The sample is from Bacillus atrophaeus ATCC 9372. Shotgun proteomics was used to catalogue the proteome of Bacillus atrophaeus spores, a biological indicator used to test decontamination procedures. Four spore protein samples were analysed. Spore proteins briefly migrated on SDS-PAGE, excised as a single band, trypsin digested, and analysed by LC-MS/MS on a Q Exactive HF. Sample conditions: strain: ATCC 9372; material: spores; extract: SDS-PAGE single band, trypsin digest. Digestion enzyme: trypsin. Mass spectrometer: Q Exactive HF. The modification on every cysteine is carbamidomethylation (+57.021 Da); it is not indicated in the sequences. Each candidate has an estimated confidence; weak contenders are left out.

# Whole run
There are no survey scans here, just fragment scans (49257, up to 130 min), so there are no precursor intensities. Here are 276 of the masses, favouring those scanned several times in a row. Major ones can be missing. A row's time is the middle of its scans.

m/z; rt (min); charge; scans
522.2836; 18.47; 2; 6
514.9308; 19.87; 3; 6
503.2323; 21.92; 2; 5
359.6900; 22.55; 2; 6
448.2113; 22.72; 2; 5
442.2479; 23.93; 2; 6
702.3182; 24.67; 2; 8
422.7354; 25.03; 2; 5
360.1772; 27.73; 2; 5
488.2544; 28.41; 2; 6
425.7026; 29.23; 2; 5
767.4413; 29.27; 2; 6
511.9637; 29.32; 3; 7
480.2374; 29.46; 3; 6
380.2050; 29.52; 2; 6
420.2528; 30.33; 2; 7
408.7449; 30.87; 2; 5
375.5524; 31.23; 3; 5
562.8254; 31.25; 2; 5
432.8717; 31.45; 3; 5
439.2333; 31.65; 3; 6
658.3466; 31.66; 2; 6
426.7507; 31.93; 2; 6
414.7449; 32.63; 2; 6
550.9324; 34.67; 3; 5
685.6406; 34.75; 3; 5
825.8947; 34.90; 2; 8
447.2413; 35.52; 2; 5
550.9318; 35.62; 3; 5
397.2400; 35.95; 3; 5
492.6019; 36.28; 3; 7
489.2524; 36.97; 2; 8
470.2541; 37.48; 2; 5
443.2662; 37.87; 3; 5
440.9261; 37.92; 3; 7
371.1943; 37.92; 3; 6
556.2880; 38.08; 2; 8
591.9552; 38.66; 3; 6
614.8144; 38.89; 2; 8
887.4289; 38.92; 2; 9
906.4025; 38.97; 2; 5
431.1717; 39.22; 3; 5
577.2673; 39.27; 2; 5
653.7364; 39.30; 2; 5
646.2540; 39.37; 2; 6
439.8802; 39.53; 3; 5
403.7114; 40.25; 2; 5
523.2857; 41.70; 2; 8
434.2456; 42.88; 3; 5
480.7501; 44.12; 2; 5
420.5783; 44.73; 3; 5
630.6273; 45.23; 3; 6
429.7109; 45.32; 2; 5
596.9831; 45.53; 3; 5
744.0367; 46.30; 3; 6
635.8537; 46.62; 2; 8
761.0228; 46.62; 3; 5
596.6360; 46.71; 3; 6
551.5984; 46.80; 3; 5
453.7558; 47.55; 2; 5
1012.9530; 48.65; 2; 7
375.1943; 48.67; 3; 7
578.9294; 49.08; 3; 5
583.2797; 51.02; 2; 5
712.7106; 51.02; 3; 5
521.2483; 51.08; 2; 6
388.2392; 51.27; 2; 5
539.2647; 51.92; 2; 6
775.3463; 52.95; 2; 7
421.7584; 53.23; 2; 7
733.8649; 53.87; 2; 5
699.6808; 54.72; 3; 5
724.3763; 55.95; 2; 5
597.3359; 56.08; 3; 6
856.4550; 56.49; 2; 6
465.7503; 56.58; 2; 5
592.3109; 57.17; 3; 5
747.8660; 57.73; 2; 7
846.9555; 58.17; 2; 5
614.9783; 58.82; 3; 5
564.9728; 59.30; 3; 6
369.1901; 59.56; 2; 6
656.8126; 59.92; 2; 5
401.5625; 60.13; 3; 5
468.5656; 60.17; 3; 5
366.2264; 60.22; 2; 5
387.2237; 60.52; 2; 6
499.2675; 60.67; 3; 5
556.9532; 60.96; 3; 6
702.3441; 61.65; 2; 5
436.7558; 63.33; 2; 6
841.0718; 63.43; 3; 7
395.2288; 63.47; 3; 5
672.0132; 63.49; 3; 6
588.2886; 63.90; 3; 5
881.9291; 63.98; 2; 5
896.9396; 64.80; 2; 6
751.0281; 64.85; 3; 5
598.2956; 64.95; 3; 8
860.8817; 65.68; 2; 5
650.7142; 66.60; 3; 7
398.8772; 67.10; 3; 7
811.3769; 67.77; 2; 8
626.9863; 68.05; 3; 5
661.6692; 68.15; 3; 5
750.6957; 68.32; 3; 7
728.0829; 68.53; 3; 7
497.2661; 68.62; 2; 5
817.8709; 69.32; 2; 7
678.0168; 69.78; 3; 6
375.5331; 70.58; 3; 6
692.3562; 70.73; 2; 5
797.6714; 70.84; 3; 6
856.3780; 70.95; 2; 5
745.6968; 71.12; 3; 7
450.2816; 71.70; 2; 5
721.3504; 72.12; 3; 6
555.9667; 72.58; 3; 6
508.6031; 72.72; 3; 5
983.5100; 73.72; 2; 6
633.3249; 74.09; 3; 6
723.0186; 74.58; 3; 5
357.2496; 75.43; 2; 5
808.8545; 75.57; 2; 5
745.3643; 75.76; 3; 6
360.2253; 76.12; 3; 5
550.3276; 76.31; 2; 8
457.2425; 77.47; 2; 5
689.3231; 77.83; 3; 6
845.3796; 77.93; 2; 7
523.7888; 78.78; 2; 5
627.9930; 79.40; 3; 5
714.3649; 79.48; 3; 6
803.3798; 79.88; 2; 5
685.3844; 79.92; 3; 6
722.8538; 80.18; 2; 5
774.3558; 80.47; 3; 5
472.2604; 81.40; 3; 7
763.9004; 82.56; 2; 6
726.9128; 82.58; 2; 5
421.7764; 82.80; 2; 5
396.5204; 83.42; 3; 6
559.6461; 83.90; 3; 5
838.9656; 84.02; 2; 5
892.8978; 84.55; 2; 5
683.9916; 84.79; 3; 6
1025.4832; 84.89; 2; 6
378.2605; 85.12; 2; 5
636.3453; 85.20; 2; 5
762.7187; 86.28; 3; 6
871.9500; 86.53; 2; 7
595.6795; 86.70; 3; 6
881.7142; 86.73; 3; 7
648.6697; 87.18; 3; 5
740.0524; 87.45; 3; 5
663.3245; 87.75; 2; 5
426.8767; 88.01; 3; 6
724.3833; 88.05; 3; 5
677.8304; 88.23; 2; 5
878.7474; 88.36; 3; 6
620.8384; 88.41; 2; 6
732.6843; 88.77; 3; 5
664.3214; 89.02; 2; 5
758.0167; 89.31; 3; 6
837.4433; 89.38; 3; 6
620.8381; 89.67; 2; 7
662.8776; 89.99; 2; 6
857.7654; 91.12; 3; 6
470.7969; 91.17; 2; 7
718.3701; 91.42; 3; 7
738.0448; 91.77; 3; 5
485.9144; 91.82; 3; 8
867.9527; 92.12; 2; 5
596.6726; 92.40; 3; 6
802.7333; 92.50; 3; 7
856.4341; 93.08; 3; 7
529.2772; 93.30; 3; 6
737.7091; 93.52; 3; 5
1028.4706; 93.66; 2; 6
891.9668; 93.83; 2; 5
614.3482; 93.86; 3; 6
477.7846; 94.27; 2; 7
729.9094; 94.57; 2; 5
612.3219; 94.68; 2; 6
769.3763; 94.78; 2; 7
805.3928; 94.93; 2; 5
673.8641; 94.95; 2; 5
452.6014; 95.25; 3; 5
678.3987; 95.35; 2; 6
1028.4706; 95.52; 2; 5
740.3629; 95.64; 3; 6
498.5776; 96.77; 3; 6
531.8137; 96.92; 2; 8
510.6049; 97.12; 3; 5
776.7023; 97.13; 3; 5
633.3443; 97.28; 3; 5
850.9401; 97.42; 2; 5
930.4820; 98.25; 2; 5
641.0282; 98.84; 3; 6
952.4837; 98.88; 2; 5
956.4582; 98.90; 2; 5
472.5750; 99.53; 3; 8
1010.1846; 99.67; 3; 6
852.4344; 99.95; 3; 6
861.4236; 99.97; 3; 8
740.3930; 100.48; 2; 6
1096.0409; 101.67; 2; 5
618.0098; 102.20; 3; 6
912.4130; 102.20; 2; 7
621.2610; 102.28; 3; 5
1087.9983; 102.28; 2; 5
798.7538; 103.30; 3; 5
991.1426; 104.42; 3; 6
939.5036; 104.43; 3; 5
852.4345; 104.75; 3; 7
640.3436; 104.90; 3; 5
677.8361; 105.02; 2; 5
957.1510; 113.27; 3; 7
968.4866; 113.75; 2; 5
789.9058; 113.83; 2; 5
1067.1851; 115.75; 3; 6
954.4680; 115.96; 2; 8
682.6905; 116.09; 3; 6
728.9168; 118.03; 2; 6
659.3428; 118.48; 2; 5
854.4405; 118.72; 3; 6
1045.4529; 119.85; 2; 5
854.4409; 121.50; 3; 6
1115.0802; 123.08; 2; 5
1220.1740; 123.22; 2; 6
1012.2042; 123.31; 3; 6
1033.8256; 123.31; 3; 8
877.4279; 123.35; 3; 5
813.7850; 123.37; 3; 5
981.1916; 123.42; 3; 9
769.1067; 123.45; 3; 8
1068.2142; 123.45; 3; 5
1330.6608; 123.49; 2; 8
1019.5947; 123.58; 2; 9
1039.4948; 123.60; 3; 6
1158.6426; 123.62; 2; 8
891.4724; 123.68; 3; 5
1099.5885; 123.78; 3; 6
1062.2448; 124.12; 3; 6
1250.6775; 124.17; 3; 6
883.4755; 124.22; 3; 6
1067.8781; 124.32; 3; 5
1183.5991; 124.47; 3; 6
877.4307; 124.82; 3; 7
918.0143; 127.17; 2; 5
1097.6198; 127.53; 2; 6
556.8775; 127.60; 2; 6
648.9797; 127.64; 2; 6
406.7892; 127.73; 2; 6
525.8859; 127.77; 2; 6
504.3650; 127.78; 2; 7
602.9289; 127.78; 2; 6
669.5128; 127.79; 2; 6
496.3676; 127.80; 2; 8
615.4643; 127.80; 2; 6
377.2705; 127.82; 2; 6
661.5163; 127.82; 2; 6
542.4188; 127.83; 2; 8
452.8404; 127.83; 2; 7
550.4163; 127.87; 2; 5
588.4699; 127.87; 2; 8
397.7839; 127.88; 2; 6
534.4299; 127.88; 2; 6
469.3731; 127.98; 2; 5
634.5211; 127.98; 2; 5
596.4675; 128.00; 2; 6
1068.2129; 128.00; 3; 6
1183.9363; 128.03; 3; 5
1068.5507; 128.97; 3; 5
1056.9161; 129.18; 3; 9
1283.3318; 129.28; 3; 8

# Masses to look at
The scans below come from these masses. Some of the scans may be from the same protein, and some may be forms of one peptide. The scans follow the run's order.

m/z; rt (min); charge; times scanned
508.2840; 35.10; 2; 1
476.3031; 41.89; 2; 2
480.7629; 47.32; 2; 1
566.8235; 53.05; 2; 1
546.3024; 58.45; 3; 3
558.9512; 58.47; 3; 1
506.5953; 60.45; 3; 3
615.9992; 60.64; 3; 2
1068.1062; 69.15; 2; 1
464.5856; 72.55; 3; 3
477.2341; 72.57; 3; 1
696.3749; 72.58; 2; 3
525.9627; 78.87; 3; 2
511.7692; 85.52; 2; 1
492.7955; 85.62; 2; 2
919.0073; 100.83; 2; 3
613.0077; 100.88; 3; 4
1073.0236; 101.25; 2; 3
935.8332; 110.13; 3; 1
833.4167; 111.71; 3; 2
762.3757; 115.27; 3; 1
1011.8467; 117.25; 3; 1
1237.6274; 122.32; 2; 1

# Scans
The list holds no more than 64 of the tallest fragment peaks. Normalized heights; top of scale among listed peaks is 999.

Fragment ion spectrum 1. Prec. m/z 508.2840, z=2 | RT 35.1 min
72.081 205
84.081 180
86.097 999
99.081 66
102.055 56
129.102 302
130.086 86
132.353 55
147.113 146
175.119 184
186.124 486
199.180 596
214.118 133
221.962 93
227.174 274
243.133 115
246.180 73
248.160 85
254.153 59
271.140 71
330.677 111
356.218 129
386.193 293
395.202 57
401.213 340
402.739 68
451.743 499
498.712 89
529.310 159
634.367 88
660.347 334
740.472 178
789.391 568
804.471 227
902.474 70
Peak identities: {"y1": 175.119, "y3": 401.213, "y4": 529.310, "y5": 660.347, "y5++": 330.677, "y6": 789.391, "y6++": 395.202, "y7": 902.474, "y7++": 451.743, "b2": 227.174, "b3": 356.218, "y6-H2O++": 386.193, "a2": 199.180, "int(LE)": 243.133, "imm(K-NH3)": 84.081, "imm(L/I)": 86.097, "imm(E)": 102.055}
Candidate: ILEMKPER
Estimated probability: 99%

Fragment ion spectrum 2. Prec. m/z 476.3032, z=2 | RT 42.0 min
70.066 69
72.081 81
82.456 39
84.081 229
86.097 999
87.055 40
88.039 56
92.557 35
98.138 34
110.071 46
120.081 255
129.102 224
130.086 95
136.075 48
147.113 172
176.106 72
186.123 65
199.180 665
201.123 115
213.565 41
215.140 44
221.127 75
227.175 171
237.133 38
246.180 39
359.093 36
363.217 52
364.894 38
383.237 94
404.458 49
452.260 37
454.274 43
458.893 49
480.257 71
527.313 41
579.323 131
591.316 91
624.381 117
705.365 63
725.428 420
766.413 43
Peak identities: {"y1": 147.113, "y2": 246.180, "y3": 383.237, "y4": 454.274, "y6": 624.381, "y7": 725.428, "y7++": 363.217, "b2": 227.175, "y1-H2O": 129.102, "y1-NH3": 130.086, "a2": 199.180, "int(IT)": 215.140, "int(HV)": 237.133, "imm(V)": 72.081, "imm(K-NH3)": 84.081, "imm(L/I)": 86.097, "imm(H)": 110.071}
Candidate: LITGIAHVK
Estimated probability: 99%

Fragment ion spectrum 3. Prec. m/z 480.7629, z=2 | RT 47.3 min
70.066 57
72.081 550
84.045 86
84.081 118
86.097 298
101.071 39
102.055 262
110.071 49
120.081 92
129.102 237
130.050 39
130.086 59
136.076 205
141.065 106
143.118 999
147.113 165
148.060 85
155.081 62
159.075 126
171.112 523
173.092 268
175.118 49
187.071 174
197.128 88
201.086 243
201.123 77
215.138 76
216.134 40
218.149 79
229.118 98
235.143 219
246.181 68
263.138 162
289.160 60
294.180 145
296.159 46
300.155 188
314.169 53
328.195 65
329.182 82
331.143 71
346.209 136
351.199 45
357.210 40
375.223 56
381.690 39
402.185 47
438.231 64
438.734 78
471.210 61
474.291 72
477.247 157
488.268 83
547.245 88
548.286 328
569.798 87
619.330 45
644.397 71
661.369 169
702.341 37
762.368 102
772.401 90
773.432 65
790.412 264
Peak identities: {"y1": 147.113, "y2": 218.149, "y3": 346.209, "y4": 477.247, "y5": 548.286, "y6": 661.369, "y7": 790.412, "b2": 171.112, "b3": 300.155, "y1-H2O": 129.102, "y1-NH3": 130.086, "y2-NH3": 201.123, "y3-H2O": 328.195, "y3-NH3": 329.182, "y7-H2O": 772.401, "a2": 143.118, "int(VE)": 229.118, "int(EIA-H2O)": 296.159, "int(EIA)": 314.169, "int(AMQ)": 331.143, "imm(V)": 72.081, "imm(E-H2O)": 84.045, "imm(K-NH3)": 84.081, "imm(L/I)": 86.097, "imm(Q)": 101.071, "imm(E)": 102.055}
Candidate: AVEIAMQAK
Estimated probability: 99%

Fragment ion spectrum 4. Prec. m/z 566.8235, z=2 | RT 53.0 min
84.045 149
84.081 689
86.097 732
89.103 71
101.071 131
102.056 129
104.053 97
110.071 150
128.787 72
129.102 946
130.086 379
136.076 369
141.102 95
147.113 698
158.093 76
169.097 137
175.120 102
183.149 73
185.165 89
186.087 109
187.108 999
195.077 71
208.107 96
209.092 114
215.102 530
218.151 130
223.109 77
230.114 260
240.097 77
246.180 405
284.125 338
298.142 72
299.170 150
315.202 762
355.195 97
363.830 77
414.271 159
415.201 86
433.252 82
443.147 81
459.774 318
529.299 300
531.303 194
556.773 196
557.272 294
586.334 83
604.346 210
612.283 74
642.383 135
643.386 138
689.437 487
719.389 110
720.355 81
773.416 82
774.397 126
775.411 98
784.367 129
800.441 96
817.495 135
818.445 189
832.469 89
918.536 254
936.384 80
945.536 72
Peak identities: {"y1": 147.113, "y2": 218.151, "y3": 315.202, "y4": 414.271, "y6": 689.437, "y7": 817.495, "y8": 918.536, "y8++": 459.774, "b2": 215.102, "b7": 818.445, "y1-H2O": 129.102, "y1-NH3": 130.086, "b3-H2O": 298.142, "b7-H2O": 800.441, "a2": 187.108, "imm(Q-NH3)": 84.045, "imm(K-NH3)": 84.081, "imm(Q)": 101.071}
Candidate: DVTQFKVPAK
Estimated probability: 99%

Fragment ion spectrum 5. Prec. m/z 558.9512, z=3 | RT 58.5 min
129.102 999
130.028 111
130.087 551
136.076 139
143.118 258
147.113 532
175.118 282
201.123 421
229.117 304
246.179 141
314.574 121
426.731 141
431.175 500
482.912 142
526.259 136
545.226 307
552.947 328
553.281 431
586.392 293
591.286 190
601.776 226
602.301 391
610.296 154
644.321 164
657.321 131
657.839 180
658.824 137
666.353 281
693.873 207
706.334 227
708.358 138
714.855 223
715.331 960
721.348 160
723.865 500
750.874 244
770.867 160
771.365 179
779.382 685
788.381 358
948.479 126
Peak identities: {"y1": 147.113, "y2": 246.179, "y5": 586.392, "y7++": 426.731, "y10++": 602.301, "y11++": 666.353, "y12++": 723.865, "y12+++": 482.912, "y13++": 788.381, "b2": 229.117, "b6": 708.358, "b9++": 545.226, "b10++": 601.776, "b12++": 715.331, "y1-H2O": 129.102, "y1-NH3": 130.087, "y11-NH3++": 657.839, "y12-H2O++": 714.855, "y13-H2O++": 779.382, "b5-H2O": 591.286, "b12-H2O++": 706.334, "a2": 201.123, "parent-H2O+++": 552.947, "parent-NH3+++": 553.281}
Candidate: VEDKHVDVEIINVK + a calcium ion in place of two protons (+37.947 Da) (site open)
Estimated probability: 90%

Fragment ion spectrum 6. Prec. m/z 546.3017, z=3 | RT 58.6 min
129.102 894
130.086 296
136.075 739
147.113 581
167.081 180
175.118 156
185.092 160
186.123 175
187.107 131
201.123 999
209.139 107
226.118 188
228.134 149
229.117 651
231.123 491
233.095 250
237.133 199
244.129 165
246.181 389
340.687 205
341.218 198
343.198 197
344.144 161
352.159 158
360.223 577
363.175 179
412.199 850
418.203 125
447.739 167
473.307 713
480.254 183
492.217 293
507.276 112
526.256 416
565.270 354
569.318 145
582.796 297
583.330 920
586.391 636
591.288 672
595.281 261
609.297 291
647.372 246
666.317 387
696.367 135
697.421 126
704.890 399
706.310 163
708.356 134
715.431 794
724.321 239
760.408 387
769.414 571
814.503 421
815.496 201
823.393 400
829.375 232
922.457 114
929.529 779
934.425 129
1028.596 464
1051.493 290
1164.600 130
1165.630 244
Relative to scan 5, the neutral mass is about 37.95 Da lighter. Recurring here: scan 5's b2, y1, y2 and y5. Moved by the same mass, divided by the ion's charge: scan 5's b9++ to 526.256, b10++ to 582.796, b12++ to 696.367, y10++ to 583.330, y11++ to 647.372.
Peak identities: {"y1": 147.113, "y2": 246.181, "y3": 360.223, "y4": 473.307, "y5": 586.391, "y6": 715.431, "y7": 814.503, "y8": 929.529, "y9": 1028.596, "y10++": 583.330, "y11++": 647.372, "y12++": 704.890, "y13++": 769.414, "b2": 229.117, "b3": 344.144, "b5": 609.297, "b7": 823.393, "b7++": 412.199, "b8": 922.457, "b9": 1051.493, "b9++": 526.256, "b10": 1164.600, "b10++": 582.796, "b12++": 696.367, "y1-H2O": 129.102, "y1-NH3": 130.086, "y3-NH3": 343.198, "y6-H2O": 697.421, "y13-H2O++": 760.408, "b5-H2O": 591.288, "a2": 201.123, "int(HV-CO)": 209.139, "int(IN)": 228.134, "int(HV)": 237.133, "int(DK)": 244.129, "int(IIN)": 341.218, "int(HVD)": 352.159, "int(DKHV)": 480.254}
Candidate: VEDKHVDVEIINVK
Estimated probability: 99%

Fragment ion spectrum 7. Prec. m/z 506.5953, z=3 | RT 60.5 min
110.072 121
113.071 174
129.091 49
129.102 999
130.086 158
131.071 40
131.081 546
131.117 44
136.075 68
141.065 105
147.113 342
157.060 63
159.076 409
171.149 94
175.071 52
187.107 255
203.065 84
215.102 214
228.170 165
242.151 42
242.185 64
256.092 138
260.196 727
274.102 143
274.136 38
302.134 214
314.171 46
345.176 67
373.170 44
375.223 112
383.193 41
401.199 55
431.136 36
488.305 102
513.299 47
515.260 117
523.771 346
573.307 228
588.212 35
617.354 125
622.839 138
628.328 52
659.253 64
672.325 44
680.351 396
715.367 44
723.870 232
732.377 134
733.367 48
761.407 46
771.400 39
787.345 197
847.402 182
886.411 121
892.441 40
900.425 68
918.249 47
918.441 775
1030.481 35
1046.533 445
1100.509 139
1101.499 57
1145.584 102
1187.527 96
Peak identities: {"y1": 147.113, "y2": 260.196, "y3": 375.223, "y4": 488.305, "y5": 617.354, "y6": 732.377, "y7": 847.402, "y8": 918.441, "y9": 1046.533, "y9++": 523.771, "y10++": 573.307, "y11++": 622.839, "y12++": 680.351, "y13++": 723.870, "b2": 159.076, "b3": 274.102, "b4": 373.170, "y1-H2O": 129.102, "y1-NH3": 130.086, "y2-H2O": 242.185, "y8-H2O": 900.425, "y9-NH3++": 515.260, "b2-H2O": 141.065, "b3-H2O": 256.092, "a2": 131.081, "a4": 345.176, "int(SD-CO)": 175.071, "int(DV-CO)": 187.107, "int(SD)": 203.065, "int(DV)": 215.102, "int(VK)": 228.170, "int(SDV)": 302.134, "int(DVV)": 314.171, "int(SDVV)": 401.199}
Candidate: ASDVVKADDELDLK
Estimated probability: 99%

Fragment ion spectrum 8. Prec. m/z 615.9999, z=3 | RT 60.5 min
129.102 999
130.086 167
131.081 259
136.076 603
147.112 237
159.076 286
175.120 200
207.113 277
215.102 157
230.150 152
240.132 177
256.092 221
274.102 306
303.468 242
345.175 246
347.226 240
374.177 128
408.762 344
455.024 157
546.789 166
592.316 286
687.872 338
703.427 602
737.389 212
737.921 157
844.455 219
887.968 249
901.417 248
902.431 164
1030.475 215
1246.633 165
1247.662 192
Relative to scan 7, this peptide measures about 328.21 Da heavier. Shared peaks include scan 7's b2, b3 and y1. Shifted by that mass, divided by the ion's charge: scan 7's y3 to 703.427 (y6 here), y8 to 1246.633 (y11 here), y9++ to 687.872 (y12++ here), y12++ to 844.455 (y15++ here), y13++ to 887.968 (y16++ here).
Peak identities: {"y1": 147.112, "y3": 347.226, "y6": 703.427, "y7++": 408.762, "y11": 1246.633, "y12++": 687.872, "y15++": 844.455, "y16++": 887.968, "y16+++": 592.316, "b2": 159.076, "b3": 274.102, "b9": 901.417, "b10": 1030.475, "y1-H2O": 129.102, "y1-NH3": 130.086, "y2-H2O": 230.150, "b3-H2O": 256.092, "a2": 131.081, "int(DV)": 215.102}
Candidate: ASDVVKADDELDLKVTK
Estimated probability: 99%

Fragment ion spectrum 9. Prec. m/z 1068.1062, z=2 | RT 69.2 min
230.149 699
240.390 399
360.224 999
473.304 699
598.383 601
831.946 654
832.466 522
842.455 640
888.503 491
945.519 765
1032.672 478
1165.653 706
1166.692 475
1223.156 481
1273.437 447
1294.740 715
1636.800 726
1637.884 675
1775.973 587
Compared with scan 6, this peptide measures about 498.31 Da heavier. Shared peaks include scan 6's y3 and y4. Moved by the same mass, divided by the ion's charge: scan 6's b3 to 842.455 (b8 here), b10++ to 831.946 (b15++ here), b12++ to 945.519 (b17++ here).
Peak identities: {"y3": 360.224, "y4": 473.304, "y10": 1165.653, "b6": 598.383, "b8": 842.455, "b15++": 831.946, "b16": 1775.973, "b16++": 888.503, "b17++": 945.519, "int(TK)": 230.149}
Candidate: GIVTKVEDKHVDVEIINVK
Estimated probability: 90%

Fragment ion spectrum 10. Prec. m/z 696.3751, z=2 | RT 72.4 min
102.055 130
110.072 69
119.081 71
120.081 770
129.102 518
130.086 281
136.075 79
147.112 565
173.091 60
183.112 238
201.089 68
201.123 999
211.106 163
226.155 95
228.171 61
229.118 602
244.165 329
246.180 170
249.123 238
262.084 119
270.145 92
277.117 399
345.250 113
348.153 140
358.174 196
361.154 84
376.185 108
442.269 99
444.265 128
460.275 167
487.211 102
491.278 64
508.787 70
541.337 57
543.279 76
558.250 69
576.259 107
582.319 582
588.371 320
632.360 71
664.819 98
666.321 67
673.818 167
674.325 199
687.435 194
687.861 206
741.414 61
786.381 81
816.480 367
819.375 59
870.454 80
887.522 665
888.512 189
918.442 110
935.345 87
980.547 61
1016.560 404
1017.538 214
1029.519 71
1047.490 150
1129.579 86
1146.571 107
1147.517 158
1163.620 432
Peak identities: {"y1": 147.112, "y2": 246.180, "y3": 345.250, "y4": 460.275, "y5": 588.371, "y6": 687.435, "y7": 816.480, "y8": 887.522, "y8++": 444.265, "y9": 1016.560, "y9++": 508.787, "y10": 1163.620, "y10++": 582.319, "b2": 229.118, "b3": 376.185, "b5": 576.259, "b9": 1047.490, "b10": 1146.571, "y1-H2O": 129.102, "y1-NH3": 130.086, "y2-H2O": 228.171, "y4-H2O": 442.269, "b2-H2O": 211.106, "b3-H2O": 358.174, "b4-H2O": 487.211, "b5-H2O": 558.250, "b7-H2O": 786.381, "a1": 102.055, "a2": 201.123, "parent-NH3++": 687.861, "int(FE-CO)": 249.123, "int(FE)": 277.117, "int(FEA)": 348.153, "imm(F)": 120.081}
Candidate: EVFEAEVKDVVK
Estimated probability: 99%

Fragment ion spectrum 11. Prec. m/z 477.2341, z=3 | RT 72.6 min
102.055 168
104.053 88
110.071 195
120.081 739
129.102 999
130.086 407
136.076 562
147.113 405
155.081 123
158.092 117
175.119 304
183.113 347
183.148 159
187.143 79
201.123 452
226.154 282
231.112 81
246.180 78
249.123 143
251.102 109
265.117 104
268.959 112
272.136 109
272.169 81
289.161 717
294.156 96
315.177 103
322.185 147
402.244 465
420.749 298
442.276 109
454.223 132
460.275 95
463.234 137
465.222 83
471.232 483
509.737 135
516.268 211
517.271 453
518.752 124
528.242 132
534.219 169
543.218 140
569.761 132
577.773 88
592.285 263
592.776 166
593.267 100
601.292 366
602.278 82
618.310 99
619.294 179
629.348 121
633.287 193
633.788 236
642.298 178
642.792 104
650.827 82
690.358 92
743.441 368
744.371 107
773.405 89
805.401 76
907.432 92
Relative to scan 10, this peptide measures about 37.94 Da heavier. The peaks in common include that scan's y1, y2 and y4. Shifted by that mass, divided by the ion's charge: scan 10's y8++ to 463.234, y10++ to 601.292.
Peak identities: {"y1": 147.113, "y2": 246.180, "y4": 460.275, "y8++": 463.234, "y10++": 601.292, "y11++": 650.827, "b9++": 543.218, "b11++": 642.298, "y1-H2O": 129.102, "y1-NH3": 130.086, "y8-H2O++": 454.223, "y9-H2O++": 518.752, "y10-H2O++": 592.285, "y10-NH3++": 592.776, "b9-H2O++": 534.219, "b11-H2O++": 633.287, "b11-NH3++": 633.788, "a1": 102.055, "a2": 201.123, "parent-H2O+++": 471.232, "imm(F)": 120.081}
Candidate: EVFEAEVKDVVK, carrying a calcium ion in place of two protons (+37.947 Da) at an undetermined site
Estimated probability: 90%

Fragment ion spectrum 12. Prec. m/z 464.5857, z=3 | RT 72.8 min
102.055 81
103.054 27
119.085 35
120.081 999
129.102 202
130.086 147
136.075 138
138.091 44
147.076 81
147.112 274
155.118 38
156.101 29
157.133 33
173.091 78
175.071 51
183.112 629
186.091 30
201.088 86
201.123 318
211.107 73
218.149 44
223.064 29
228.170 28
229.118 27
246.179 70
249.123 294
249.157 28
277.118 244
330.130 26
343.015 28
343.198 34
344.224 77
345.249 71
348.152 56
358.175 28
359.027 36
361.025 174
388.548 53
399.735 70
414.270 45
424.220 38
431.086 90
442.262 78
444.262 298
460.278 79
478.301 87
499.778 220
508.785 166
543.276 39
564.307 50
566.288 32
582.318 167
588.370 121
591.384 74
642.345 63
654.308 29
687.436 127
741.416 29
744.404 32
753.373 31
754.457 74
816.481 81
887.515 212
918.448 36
The same neutral mass as scan 10, at another charge and at about the same time. The peaks in common include that scan's y4, y5, y6, y7, y8, y8++, y9++ and y10++.
Peak identities: {"y1": 147.112, "y2": 246.179, "y3": 345.249, "y4": 460.278, "y5": 588.370, "y6": 687.436, "y6++": 344.224, "y7": 816.481, "y8": 887.515, "y8++": 444.262, "y9++": 508.785, "y10++": 582.318, "y10+++": 388.548, "b2": 229.118, "y1-H2O": 129.102, "y1-NH3": 130.086, "y2-H2O": 228.170, "y4-H2O": 442.262, "y7-H2O++": 399.735, "y9-H2O++": 499.778, "b2-H2O": 211.107, "b3-H2O": 358.175, "a1": 102.055, "a2": 201.123, "int(EA-CO)": 173.091, "int(EA)": 201.088, "int(FE-CO)": 249.123, "int(FE)": 277.118, "int(EAE)": 330.130, "int(VKD)": 343.198, "int(FEA)": 348.152, "imm(F)": 120.081}
Candidate: EVFEAEVKDVVK
Estimated probability: 99%

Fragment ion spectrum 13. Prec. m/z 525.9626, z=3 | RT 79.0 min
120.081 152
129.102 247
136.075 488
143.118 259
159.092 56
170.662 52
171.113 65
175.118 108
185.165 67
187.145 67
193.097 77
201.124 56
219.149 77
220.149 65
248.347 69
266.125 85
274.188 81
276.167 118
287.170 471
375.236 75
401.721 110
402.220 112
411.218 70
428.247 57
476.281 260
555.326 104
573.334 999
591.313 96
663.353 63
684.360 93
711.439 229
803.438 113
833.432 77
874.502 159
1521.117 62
Peak identities: {"y1": 175.118, "y2": 276.167, "y3": 375.236, "y4": 476.281, "y5": 573.334, "y5++": 287.170, "b2": 171.113, "b7": 711.439, "b8": 874.502, "y5-H2O": 555.326, "y6-H2O": 684.360, "a2": 143.118, "int(TV)": 201.124, "int(KELG)": 428.247, "imm(Y)": 136.075}
Candidate: GILKELGYEPTVTR
Estimated probability: 99%

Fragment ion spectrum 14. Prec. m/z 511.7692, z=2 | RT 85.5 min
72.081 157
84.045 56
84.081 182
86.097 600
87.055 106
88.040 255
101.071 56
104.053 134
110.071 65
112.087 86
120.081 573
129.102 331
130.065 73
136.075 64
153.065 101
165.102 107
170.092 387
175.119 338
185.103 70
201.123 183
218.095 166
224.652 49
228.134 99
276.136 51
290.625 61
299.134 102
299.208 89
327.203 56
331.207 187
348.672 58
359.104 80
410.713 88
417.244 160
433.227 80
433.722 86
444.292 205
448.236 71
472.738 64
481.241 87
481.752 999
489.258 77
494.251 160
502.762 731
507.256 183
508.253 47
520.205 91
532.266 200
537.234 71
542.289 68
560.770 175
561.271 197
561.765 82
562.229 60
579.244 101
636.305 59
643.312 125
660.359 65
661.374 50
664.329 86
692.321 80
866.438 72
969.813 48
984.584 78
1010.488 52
Peak identities: {"y1": 175.119, "y3": 331.207, "y4": 444.292, "y5++": 299.134, "y6++": 348.672, "b3": 228.134, "b4": 327.203, "b6": 579.244, "b7": 692.321, "y5-NH3++": 290.625, "a2": 87.055, "a4": 299.208, "a7": 664.329, "parent-H2O++": 502.762, "imm(V)": 72.081, "imm(L/I)": 86.097, "imm(R-NH3)": 112.087}
Candidate: GGLVVDIGVR with a calcium ion in place of two protons (+37.947 Da) (unlocalised)
Estimated probability: 90%

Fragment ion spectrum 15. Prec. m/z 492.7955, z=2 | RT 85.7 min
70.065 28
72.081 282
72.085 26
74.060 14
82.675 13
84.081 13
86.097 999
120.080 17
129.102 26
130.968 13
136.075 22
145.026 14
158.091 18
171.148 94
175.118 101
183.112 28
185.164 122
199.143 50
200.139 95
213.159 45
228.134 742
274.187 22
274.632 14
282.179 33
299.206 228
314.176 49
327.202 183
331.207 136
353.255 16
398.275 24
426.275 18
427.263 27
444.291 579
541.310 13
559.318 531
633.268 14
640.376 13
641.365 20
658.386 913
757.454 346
Relative to scan 14, this peptide measures about 37.95 Da lighter. The peaks in common include scan 14's b3, b4, y1, y3 and y4.
Peak identities: {"y1": 175.118, "y2": 274.187, "y3": 331.207, "y4": 444.291, "y5": 559.318, "y6": 658.386, "y7": 757.454, "b3": 228.134, "b4": 327.202, "y1-NH3": 158.091, "y4-NH3": 427.263, "y5-H2O": 541.310, "y6-H2O": 640.376, "y6-NH3": 641.365, "a3": 200.139, "a4": 299.206, "int(VV-CO)": 171.148, "int(LV-CO)": 185.164, "int(VV)": 199.143, "int(LV)": 213.159, "imm(V)": 72.081, "imm(L/I)": 86.097}
Candidate: GGLVVDIGVR
Estimated probability: 99%

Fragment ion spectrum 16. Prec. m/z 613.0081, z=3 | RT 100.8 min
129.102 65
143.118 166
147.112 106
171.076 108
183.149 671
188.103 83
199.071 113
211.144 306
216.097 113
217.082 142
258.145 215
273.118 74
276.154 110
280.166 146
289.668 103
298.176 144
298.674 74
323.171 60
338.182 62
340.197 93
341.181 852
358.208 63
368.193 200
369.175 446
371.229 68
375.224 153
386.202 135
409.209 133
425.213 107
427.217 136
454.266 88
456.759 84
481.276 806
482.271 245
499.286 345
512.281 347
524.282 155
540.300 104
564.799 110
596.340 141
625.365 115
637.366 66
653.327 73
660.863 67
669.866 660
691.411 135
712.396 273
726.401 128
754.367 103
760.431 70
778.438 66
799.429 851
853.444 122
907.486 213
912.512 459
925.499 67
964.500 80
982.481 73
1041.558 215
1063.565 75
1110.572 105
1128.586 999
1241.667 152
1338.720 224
Peak identities: {"y1": 147.112, "y2": 276.154, "y3": 375.224, "y4": 512.281, "y5": 625.365, "y6": 712.396, "y7": 799.429, "y8": 912.512, "y8++": 456.759, "y9": 1041.558, "y10": 1128.586, "y10++": 564.799, "y11": 1241.667, "y12": 1338.720, "y12++": 669.866, "y13++": 726.401, "b2": 216.097, "b3": 273.118, "b4": 386.202, "b5": 499.286, "b6": 596.340, "b9": 925.499, "y1-H2O": 129.102, "y2-H2O": 258.145, "y10-H2O": 1110.572, "y12-H2O++": 660.863, "b2-NH3": 199.071, "b4-H2O": 368.193, "b4-NH3": 369.175, "b5-H2O": 481.276, "b7-H2O": 691.411, "b8-H2O": 778.438, "b9-H2O": 907.486, "a2": 188.103, "a4": 358.208, "int(IP-CO)": 183.149, "int(IP)": 211.144, "int(SE)": 217.082, "int(PIS-H2O)": 280.166, "int(PIS)": 298.176, "int(SLH)": 338.182, "int(SGII)": 371.229, "int(SSLH)": 425.213, "int(PISE)": 427.217, "int(PISEL)": 540.300}
Candidate: QSGIIPISELSSLHVEK
Estimated probability: 99%

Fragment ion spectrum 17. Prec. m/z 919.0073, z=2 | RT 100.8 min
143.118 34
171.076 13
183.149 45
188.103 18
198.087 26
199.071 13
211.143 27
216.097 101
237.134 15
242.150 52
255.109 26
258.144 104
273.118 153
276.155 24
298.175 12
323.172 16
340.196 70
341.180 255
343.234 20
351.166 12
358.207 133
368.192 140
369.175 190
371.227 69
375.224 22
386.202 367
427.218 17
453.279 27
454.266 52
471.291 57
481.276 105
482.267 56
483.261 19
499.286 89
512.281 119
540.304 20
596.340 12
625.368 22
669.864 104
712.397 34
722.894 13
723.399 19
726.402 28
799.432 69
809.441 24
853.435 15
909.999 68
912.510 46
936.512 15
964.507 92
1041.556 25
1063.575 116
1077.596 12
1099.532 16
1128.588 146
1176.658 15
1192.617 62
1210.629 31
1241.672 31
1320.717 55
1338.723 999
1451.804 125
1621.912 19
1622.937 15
The same neutral mass as scan 16, at another charge and at about the same time. Shared peaks include scan 16's y7, y8, y9, y10, y11, y12, y12++ and y13++.
Peak identities: {"y2": 276.155, "y3": 375.224, "y4": 512.281, "y5": 625.368, "y6": 712.397, "y7": 799.432, "y8": 912.510, "y9": 1041.556, "y10": 1128.588, "y11": 1241.672, "y12": 1338.723, "y12++": 669.864, "y13": 1451.804, "y13++": 726.402, "y15": 1621.912, "b2": 216.097, "b3": 273.118, "b4": 386.202, "b5": 499.286, "b6": 596.340, "y2-H2O": 258.144, "y12-H2O": 1320.717, "b2-H2O": 198.087, "b2-NH3": 199.071, "b3-H2O": 255.109, "b4-H2O": 368.192, "b4-NH3": 369.175, "b5-H2O": 481.276, "b14-H2O++": 722.894, "a2": 188.103, "a4": 358.207, "a5": 471.291, "parent-H2O++": 909.999, "int(IP-CO)": 183.149, "int(IP)": 211.143, "int(HV)": 237.134, "int(PIS)": 298.175, "int(SGII)": 371.227, "int(PISE)": 427.218, "int(PISEL)": 540.304, "b14-H2O++ 13C": 723.399}
Candidate: QSGIIPISELSSLHVEK
Estimated probability: 99%

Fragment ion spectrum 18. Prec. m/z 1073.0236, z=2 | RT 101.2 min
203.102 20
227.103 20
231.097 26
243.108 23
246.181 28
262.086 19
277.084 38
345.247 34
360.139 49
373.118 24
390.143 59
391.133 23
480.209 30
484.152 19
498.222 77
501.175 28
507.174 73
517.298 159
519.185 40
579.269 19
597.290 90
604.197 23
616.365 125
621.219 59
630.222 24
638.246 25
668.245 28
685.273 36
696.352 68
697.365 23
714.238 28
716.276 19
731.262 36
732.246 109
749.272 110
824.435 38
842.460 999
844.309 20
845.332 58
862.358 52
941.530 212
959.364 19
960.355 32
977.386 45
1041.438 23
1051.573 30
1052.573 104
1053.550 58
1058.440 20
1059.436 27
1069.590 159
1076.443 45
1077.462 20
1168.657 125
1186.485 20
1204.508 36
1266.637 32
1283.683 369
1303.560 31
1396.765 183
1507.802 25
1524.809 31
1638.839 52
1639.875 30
Peak identities: {"y2": 246.181, "y3": 345.247, "y5": 517.298, "y6": 616.365, "y8": 842.460, "y9": 941.530, "y10": 1069.590, "y11": 1168.657, "y12": 1283.683, "y13": 1396.765, "y14": 1524.809, "b2": 231.097, "b3": 360.139, "b4": 507.174, "b5": 621.219, "b6": 749.272, "b7": 862.358, "b8": 977.386, "b9": 1076.443, "b10": 1204.508, "b11": 1303.560, "y10-H2O": 1051.573, "y10-NH3": 1052.573, "y12-NH3": 1266.637, "y14-NH3": 1507.802, "b5-NH3": 604.197, "b6-CH4SO": 685.273, "b6-H2O": 731.262, "b6-NH3": 732.246, "b7-NH3": 845.332, "b8-H2O": 959.364, "b8-NH3": 960.355, "b9-H2O": 1058.440, "b9-NH3": 1059.436, "b10-H2O": 1186.485, "a2": 203.102, "int(PE)": 227.103, "int(NQ)": 243.108, "int(M(ox)N)": 262.086, "int(EM(ox))": 277.084, "int(M(ox)NQ)": 390.143, "int(PEVGD)": 498.222, "int(EM(ox)NQ)": 519.185, "int(PEVGDV)": 597.290}
Candidate: TEEM(ox)NQIDVQVPEVGDVVK
Estimated probability: 99%

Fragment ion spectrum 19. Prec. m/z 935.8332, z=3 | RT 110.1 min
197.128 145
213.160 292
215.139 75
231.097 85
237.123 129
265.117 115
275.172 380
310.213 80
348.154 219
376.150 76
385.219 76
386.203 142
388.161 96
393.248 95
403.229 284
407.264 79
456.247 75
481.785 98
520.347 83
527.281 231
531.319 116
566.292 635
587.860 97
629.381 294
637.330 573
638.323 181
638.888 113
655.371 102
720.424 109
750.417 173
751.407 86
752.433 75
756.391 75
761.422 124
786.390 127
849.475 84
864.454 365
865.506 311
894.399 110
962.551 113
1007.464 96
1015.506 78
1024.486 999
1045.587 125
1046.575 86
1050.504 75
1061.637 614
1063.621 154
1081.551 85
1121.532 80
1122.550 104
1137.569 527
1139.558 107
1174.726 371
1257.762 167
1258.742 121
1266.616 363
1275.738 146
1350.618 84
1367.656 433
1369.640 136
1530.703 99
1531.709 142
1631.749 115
Peak identities: {"y3": 275.172, "y4": 403.229, "y5": 566.292, "y6": 637.330, "y7": 750.417, "y8": 864.454, "y9": 1024.486, "y10": 1137.569, "y11": 1266.616, "y12": 1367.656, "y13": 1530.703, "y14": 1631.749, "b2": 213.160, "b4": 456.247, "b5": 527.281, "b6": 655.371, "b7": 752.433, "b8": 865.506, "b9": 962.551, "b9++": 481.785, "b10": 1061.637, "b10++": 531.319, "b11": 1174.726, "b11++": 587.860, "y4-H2O": 385.219, "y4-NH3": 386.203, "y9-NH3": 1007.464, "y12-NH3": 1350.618, "b12-H2O": 1257.762, "b12-NH3": 1258.742, "b12-H2O++": 629.381, "int(PV)": 197.128, "int(IT)": 215.139, "int(TE)": 231.097, "int(TY-CO)": 237.123, "int(TY)": 265.117, "int(LPV)": 310.213, "int(ICN)": 388.161, "int(PLPV)": 407.264, "int(PLPVI)": 520.347, "y13 13C": 1531.709}
Candidate: IVENAKPLPVITYTEICNLAYQGAK
Estimated probability: 99%

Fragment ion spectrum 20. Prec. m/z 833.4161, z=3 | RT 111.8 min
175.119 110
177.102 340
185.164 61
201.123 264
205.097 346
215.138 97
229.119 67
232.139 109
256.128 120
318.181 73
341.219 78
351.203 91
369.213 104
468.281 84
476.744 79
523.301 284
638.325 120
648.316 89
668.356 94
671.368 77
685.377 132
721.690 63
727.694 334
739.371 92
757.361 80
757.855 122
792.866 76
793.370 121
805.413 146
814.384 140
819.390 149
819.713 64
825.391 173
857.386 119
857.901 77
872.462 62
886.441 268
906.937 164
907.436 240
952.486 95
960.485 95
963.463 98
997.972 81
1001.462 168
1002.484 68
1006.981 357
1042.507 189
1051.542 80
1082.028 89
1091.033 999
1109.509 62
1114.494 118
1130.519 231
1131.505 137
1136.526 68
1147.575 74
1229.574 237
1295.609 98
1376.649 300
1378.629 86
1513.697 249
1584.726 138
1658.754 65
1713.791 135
Peak identities: {"y1": 175.119, "y2": 232.139, "y4": 523.301, "y5": 638.325, "y6": 739.371, "y7": 886.441, "y8": 1001.462, "y9": 1130.519, "y10": 1229.574, "y11": 1376.649, "y12": 1513.697, "y12++": 757.361, "y13": 1584.726, "y13++": 792.866, "y14": 1713.791, "y14++": 857.386, "y15++": 906.937, "y16++": 963.463, "y17++": 1006.981, "y18++": 1042.507, "y19++": 1091.033, "y19+++": 727.694, "y20++": 1147.575, "b2": 205.097, "b3": 318.181, "y17-H2O++": 997.972, "y19-H2O++": 1082.028, "a2": 177.102, "int(SL)": 201.123, "int(VE)": 229.119, "int(PAS)": 256.128, "int(IPAS)": 369.213, "int(PASLV)": 468.281, "y13++ 13C": 793.370, "y15++ 13C": 907.436}
Candidate: GFIPASLVEAHFVEDFTDYKGR
Estimated probability: 99%

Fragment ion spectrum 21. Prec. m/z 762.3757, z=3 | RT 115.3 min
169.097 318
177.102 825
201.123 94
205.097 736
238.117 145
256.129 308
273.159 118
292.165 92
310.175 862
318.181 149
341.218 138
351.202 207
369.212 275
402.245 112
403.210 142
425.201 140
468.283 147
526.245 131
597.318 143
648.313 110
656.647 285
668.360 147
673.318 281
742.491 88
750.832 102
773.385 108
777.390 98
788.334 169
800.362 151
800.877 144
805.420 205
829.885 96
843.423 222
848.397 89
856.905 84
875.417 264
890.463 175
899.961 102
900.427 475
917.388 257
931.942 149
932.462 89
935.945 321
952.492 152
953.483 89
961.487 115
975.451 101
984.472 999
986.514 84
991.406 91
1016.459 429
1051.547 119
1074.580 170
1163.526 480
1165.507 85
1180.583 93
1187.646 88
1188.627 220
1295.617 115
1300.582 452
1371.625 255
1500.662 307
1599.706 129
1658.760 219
Compared with scan 20, this peptide measures about 213.12 Da lighter. Shared peaks include that scan's b2 and b3. Moved by the same mass: scan 20's y4 to 310.175 (y2 here), y5 to 425.201 (y3 here), y6 to 526.245 (y4 here), y7 to 673.318 (y5 here), y8 to 788.334 (y6 here).
Peak identities: {"y2": 310.175, "y3": 425.201, "y4": 526.245, "y5": 673.318, "y6": 788.334, "y7": 917.388, "y8": 1016.459, "y9": 1163.526, "y10": 1300.582, "y11": 1371.625, "y12": 1500.662, "y12++": 750.832, "y13++": 800.362, "y14++": 856.905, "y15++": 900.427, "y16++": 935.945, "y17++": 984.472, "y17+++": 656.647, "b2": 205.097, "b3": 318.181, "y2-H2O": 292.165, "y14-NH3++": 848.397, "a2": 177.102, "int(PA)": 169.097, "int(SL)": 201.123, "int(PAS-H2O)": 238.117, "int(PAS)": 256.129, "int(IPAS)": 369.212, "int(PASLV)": 468.283}
Candidate: GFIPASLVEAHFVEDFTDYK
Estimated probability: 99%

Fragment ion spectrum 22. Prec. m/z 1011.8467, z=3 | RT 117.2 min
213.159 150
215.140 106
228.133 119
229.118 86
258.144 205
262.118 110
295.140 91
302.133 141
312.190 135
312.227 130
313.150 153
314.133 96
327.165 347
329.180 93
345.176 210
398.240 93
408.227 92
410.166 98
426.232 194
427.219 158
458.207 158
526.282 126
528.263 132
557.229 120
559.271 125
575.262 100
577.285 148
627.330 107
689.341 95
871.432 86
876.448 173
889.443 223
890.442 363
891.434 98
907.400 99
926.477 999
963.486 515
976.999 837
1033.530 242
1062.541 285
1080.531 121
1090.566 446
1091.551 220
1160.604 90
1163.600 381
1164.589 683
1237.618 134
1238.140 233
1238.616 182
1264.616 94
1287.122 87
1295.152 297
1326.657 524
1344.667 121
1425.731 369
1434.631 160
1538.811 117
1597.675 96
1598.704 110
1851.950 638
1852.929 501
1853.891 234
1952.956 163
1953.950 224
Peak identities: {"y5": 577.285, "y8": 876.448, "y9": 963.486, "y10": 1062.541, "y11": 1163.600, "y12": 1326.657, "y13": 1425.731, "y14": 1538.811, "y17": 1851.950, "y17++": 926.477, "y18": 1952.956, "y18++": 976.999, "y19++": 1033.530, "y20++": 1090.566, "y22++": 1237.618, "y23++": 1295.152, "y24++": 1344.667, "b3": 258.144, "b4": 345.176, "b6": 559.271, "b10": 1080.531, "b4-H2O": 327.165, "b5-H2O": 426.232, "b17-NH3": 1852.929, "b18-NH3": 1953.950, "int(IV)": 213.159, "int(IT)": 215.140, "int(NI)": 228.133, "int(FN)": 262.118, "int(SVD)": 302.133, "int(ITP)": 312.190, "int(PSE)": 314.133, "int(NIT)": 329.180, "int(PSEI)": 427.219, "int(PSEIV)": 526.282}
Candidate: SGISVDFFNITPSEIVYTVSGNKTETAR via the M+1 peak
Estimated probability: 99%

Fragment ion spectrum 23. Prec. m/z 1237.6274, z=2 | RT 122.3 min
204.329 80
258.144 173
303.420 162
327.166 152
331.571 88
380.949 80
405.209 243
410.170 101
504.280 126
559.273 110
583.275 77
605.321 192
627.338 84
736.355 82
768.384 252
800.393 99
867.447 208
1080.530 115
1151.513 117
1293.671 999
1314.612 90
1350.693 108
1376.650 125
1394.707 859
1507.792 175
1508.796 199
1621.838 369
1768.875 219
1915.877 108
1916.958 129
Peak identities: {"y4": 405.209, "y5": 504.280, "y6": 605.321, "y7": 768.384, "y8": 867.447, "y12": 1293.671, "y13": 1394.707, "y14": 1507.792, "y15": 1621.838, "b3": 258.144, "b6": 559.273, "b10": 1080.530, "b4-H2O": 327.166, "int(DFF)": 410.170, "y14 13C": 1508.796}
Candidate: SGISVDFFNITPSEIVYTVSGNK
Estimated probability: 99%

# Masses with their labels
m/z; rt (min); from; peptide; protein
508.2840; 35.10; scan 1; ILEMKPER; Aspartokinase (A0ABN3Z9D3)
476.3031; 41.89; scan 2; LITGIAHVK; Aspartokinase (A0ABN3Z9D3)
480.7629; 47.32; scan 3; AVEIAMQAK; Aspartokinase (A0ABN3Z9D3)
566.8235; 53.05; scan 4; DVTQFKVPAK; Aspartokinase (A0ABN3Z9D3)
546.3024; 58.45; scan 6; VEDKHVDVEIINVK; rpsA
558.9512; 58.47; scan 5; VEDKHVDVEIINVK, carrying a calcium ion in place of two protons (+37.947 Da) at an undetermined site; rpsA
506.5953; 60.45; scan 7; ASDVVKADDELDLK; rpsA
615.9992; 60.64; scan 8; ASDVVKADDELDLKVTK; rpsA
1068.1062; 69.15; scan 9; GIVTKVEDKHVDVEIINVK; rpsA
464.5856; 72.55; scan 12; EVFEAEVKDVVK; rpsA
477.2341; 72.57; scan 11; EVFEAEVKDVVK with a calcium ion in place of two protons (+37.947 Da); the site is not settled; rpsA
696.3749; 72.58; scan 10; EVFEAEVKDVVK; rpsA
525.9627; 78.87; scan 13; GILKELGYEPTVTR; Aspartokinase (A0ABN3Z9D3)
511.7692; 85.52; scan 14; GGLVVDIGVR plus a calcium ion in place of two protons (+37.947 Da), site not determined; rpsA
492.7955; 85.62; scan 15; GGLVVDIGVR; rpsA
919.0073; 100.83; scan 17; QSGIIPISELSSLHVEK; rpsA
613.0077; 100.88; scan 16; QSGIIPISELSSLHVEK; rpsA
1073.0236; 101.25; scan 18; TEEM(ox)NQIDVQVPEVGDVVK; rpsA
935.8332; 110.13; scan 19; IVENAKPLPVITYTEICNLAYQGAK; Aspartokinase (A0ABN3Z9D3)
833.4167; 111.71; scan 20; GFIPASLVEAHFVEDFTDYKGR; rpsA
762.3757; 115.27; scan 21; GFIPASLVEAHFVEDFTDYK; rpsA
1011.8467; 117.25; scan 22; SGISVDFFNITPSEIVYTVSGNKTETAR via the M+1 peak; Aspartokinase (A0ABN3Z9D3)
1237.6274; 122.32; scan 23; SGISVDFFNITPSEIVYTVSGNK; Aspartokinase (A0ABN3Z9D3)

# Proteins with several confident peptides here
- Scans 1, 2, 3, 4, 13, 19, 22 and 23: 8 peptides of Aspartokinase (BATR1942_06185, A0ABN3Z9D3). These scans cover residues 118-125, 190-214, 220-228, 261-279 and 296-337 of its 404 residues.
- Scans 5, 6, 7, 8, 9, 10, 11, 12, 14, 15, 16, 17, 18, 20 and 21: 10 peptides of 30S ribosomal protein S1 (rpsA, A0ABN3ZBF6). These scans cover residues 2-73 and 103-146 of its 382 residues.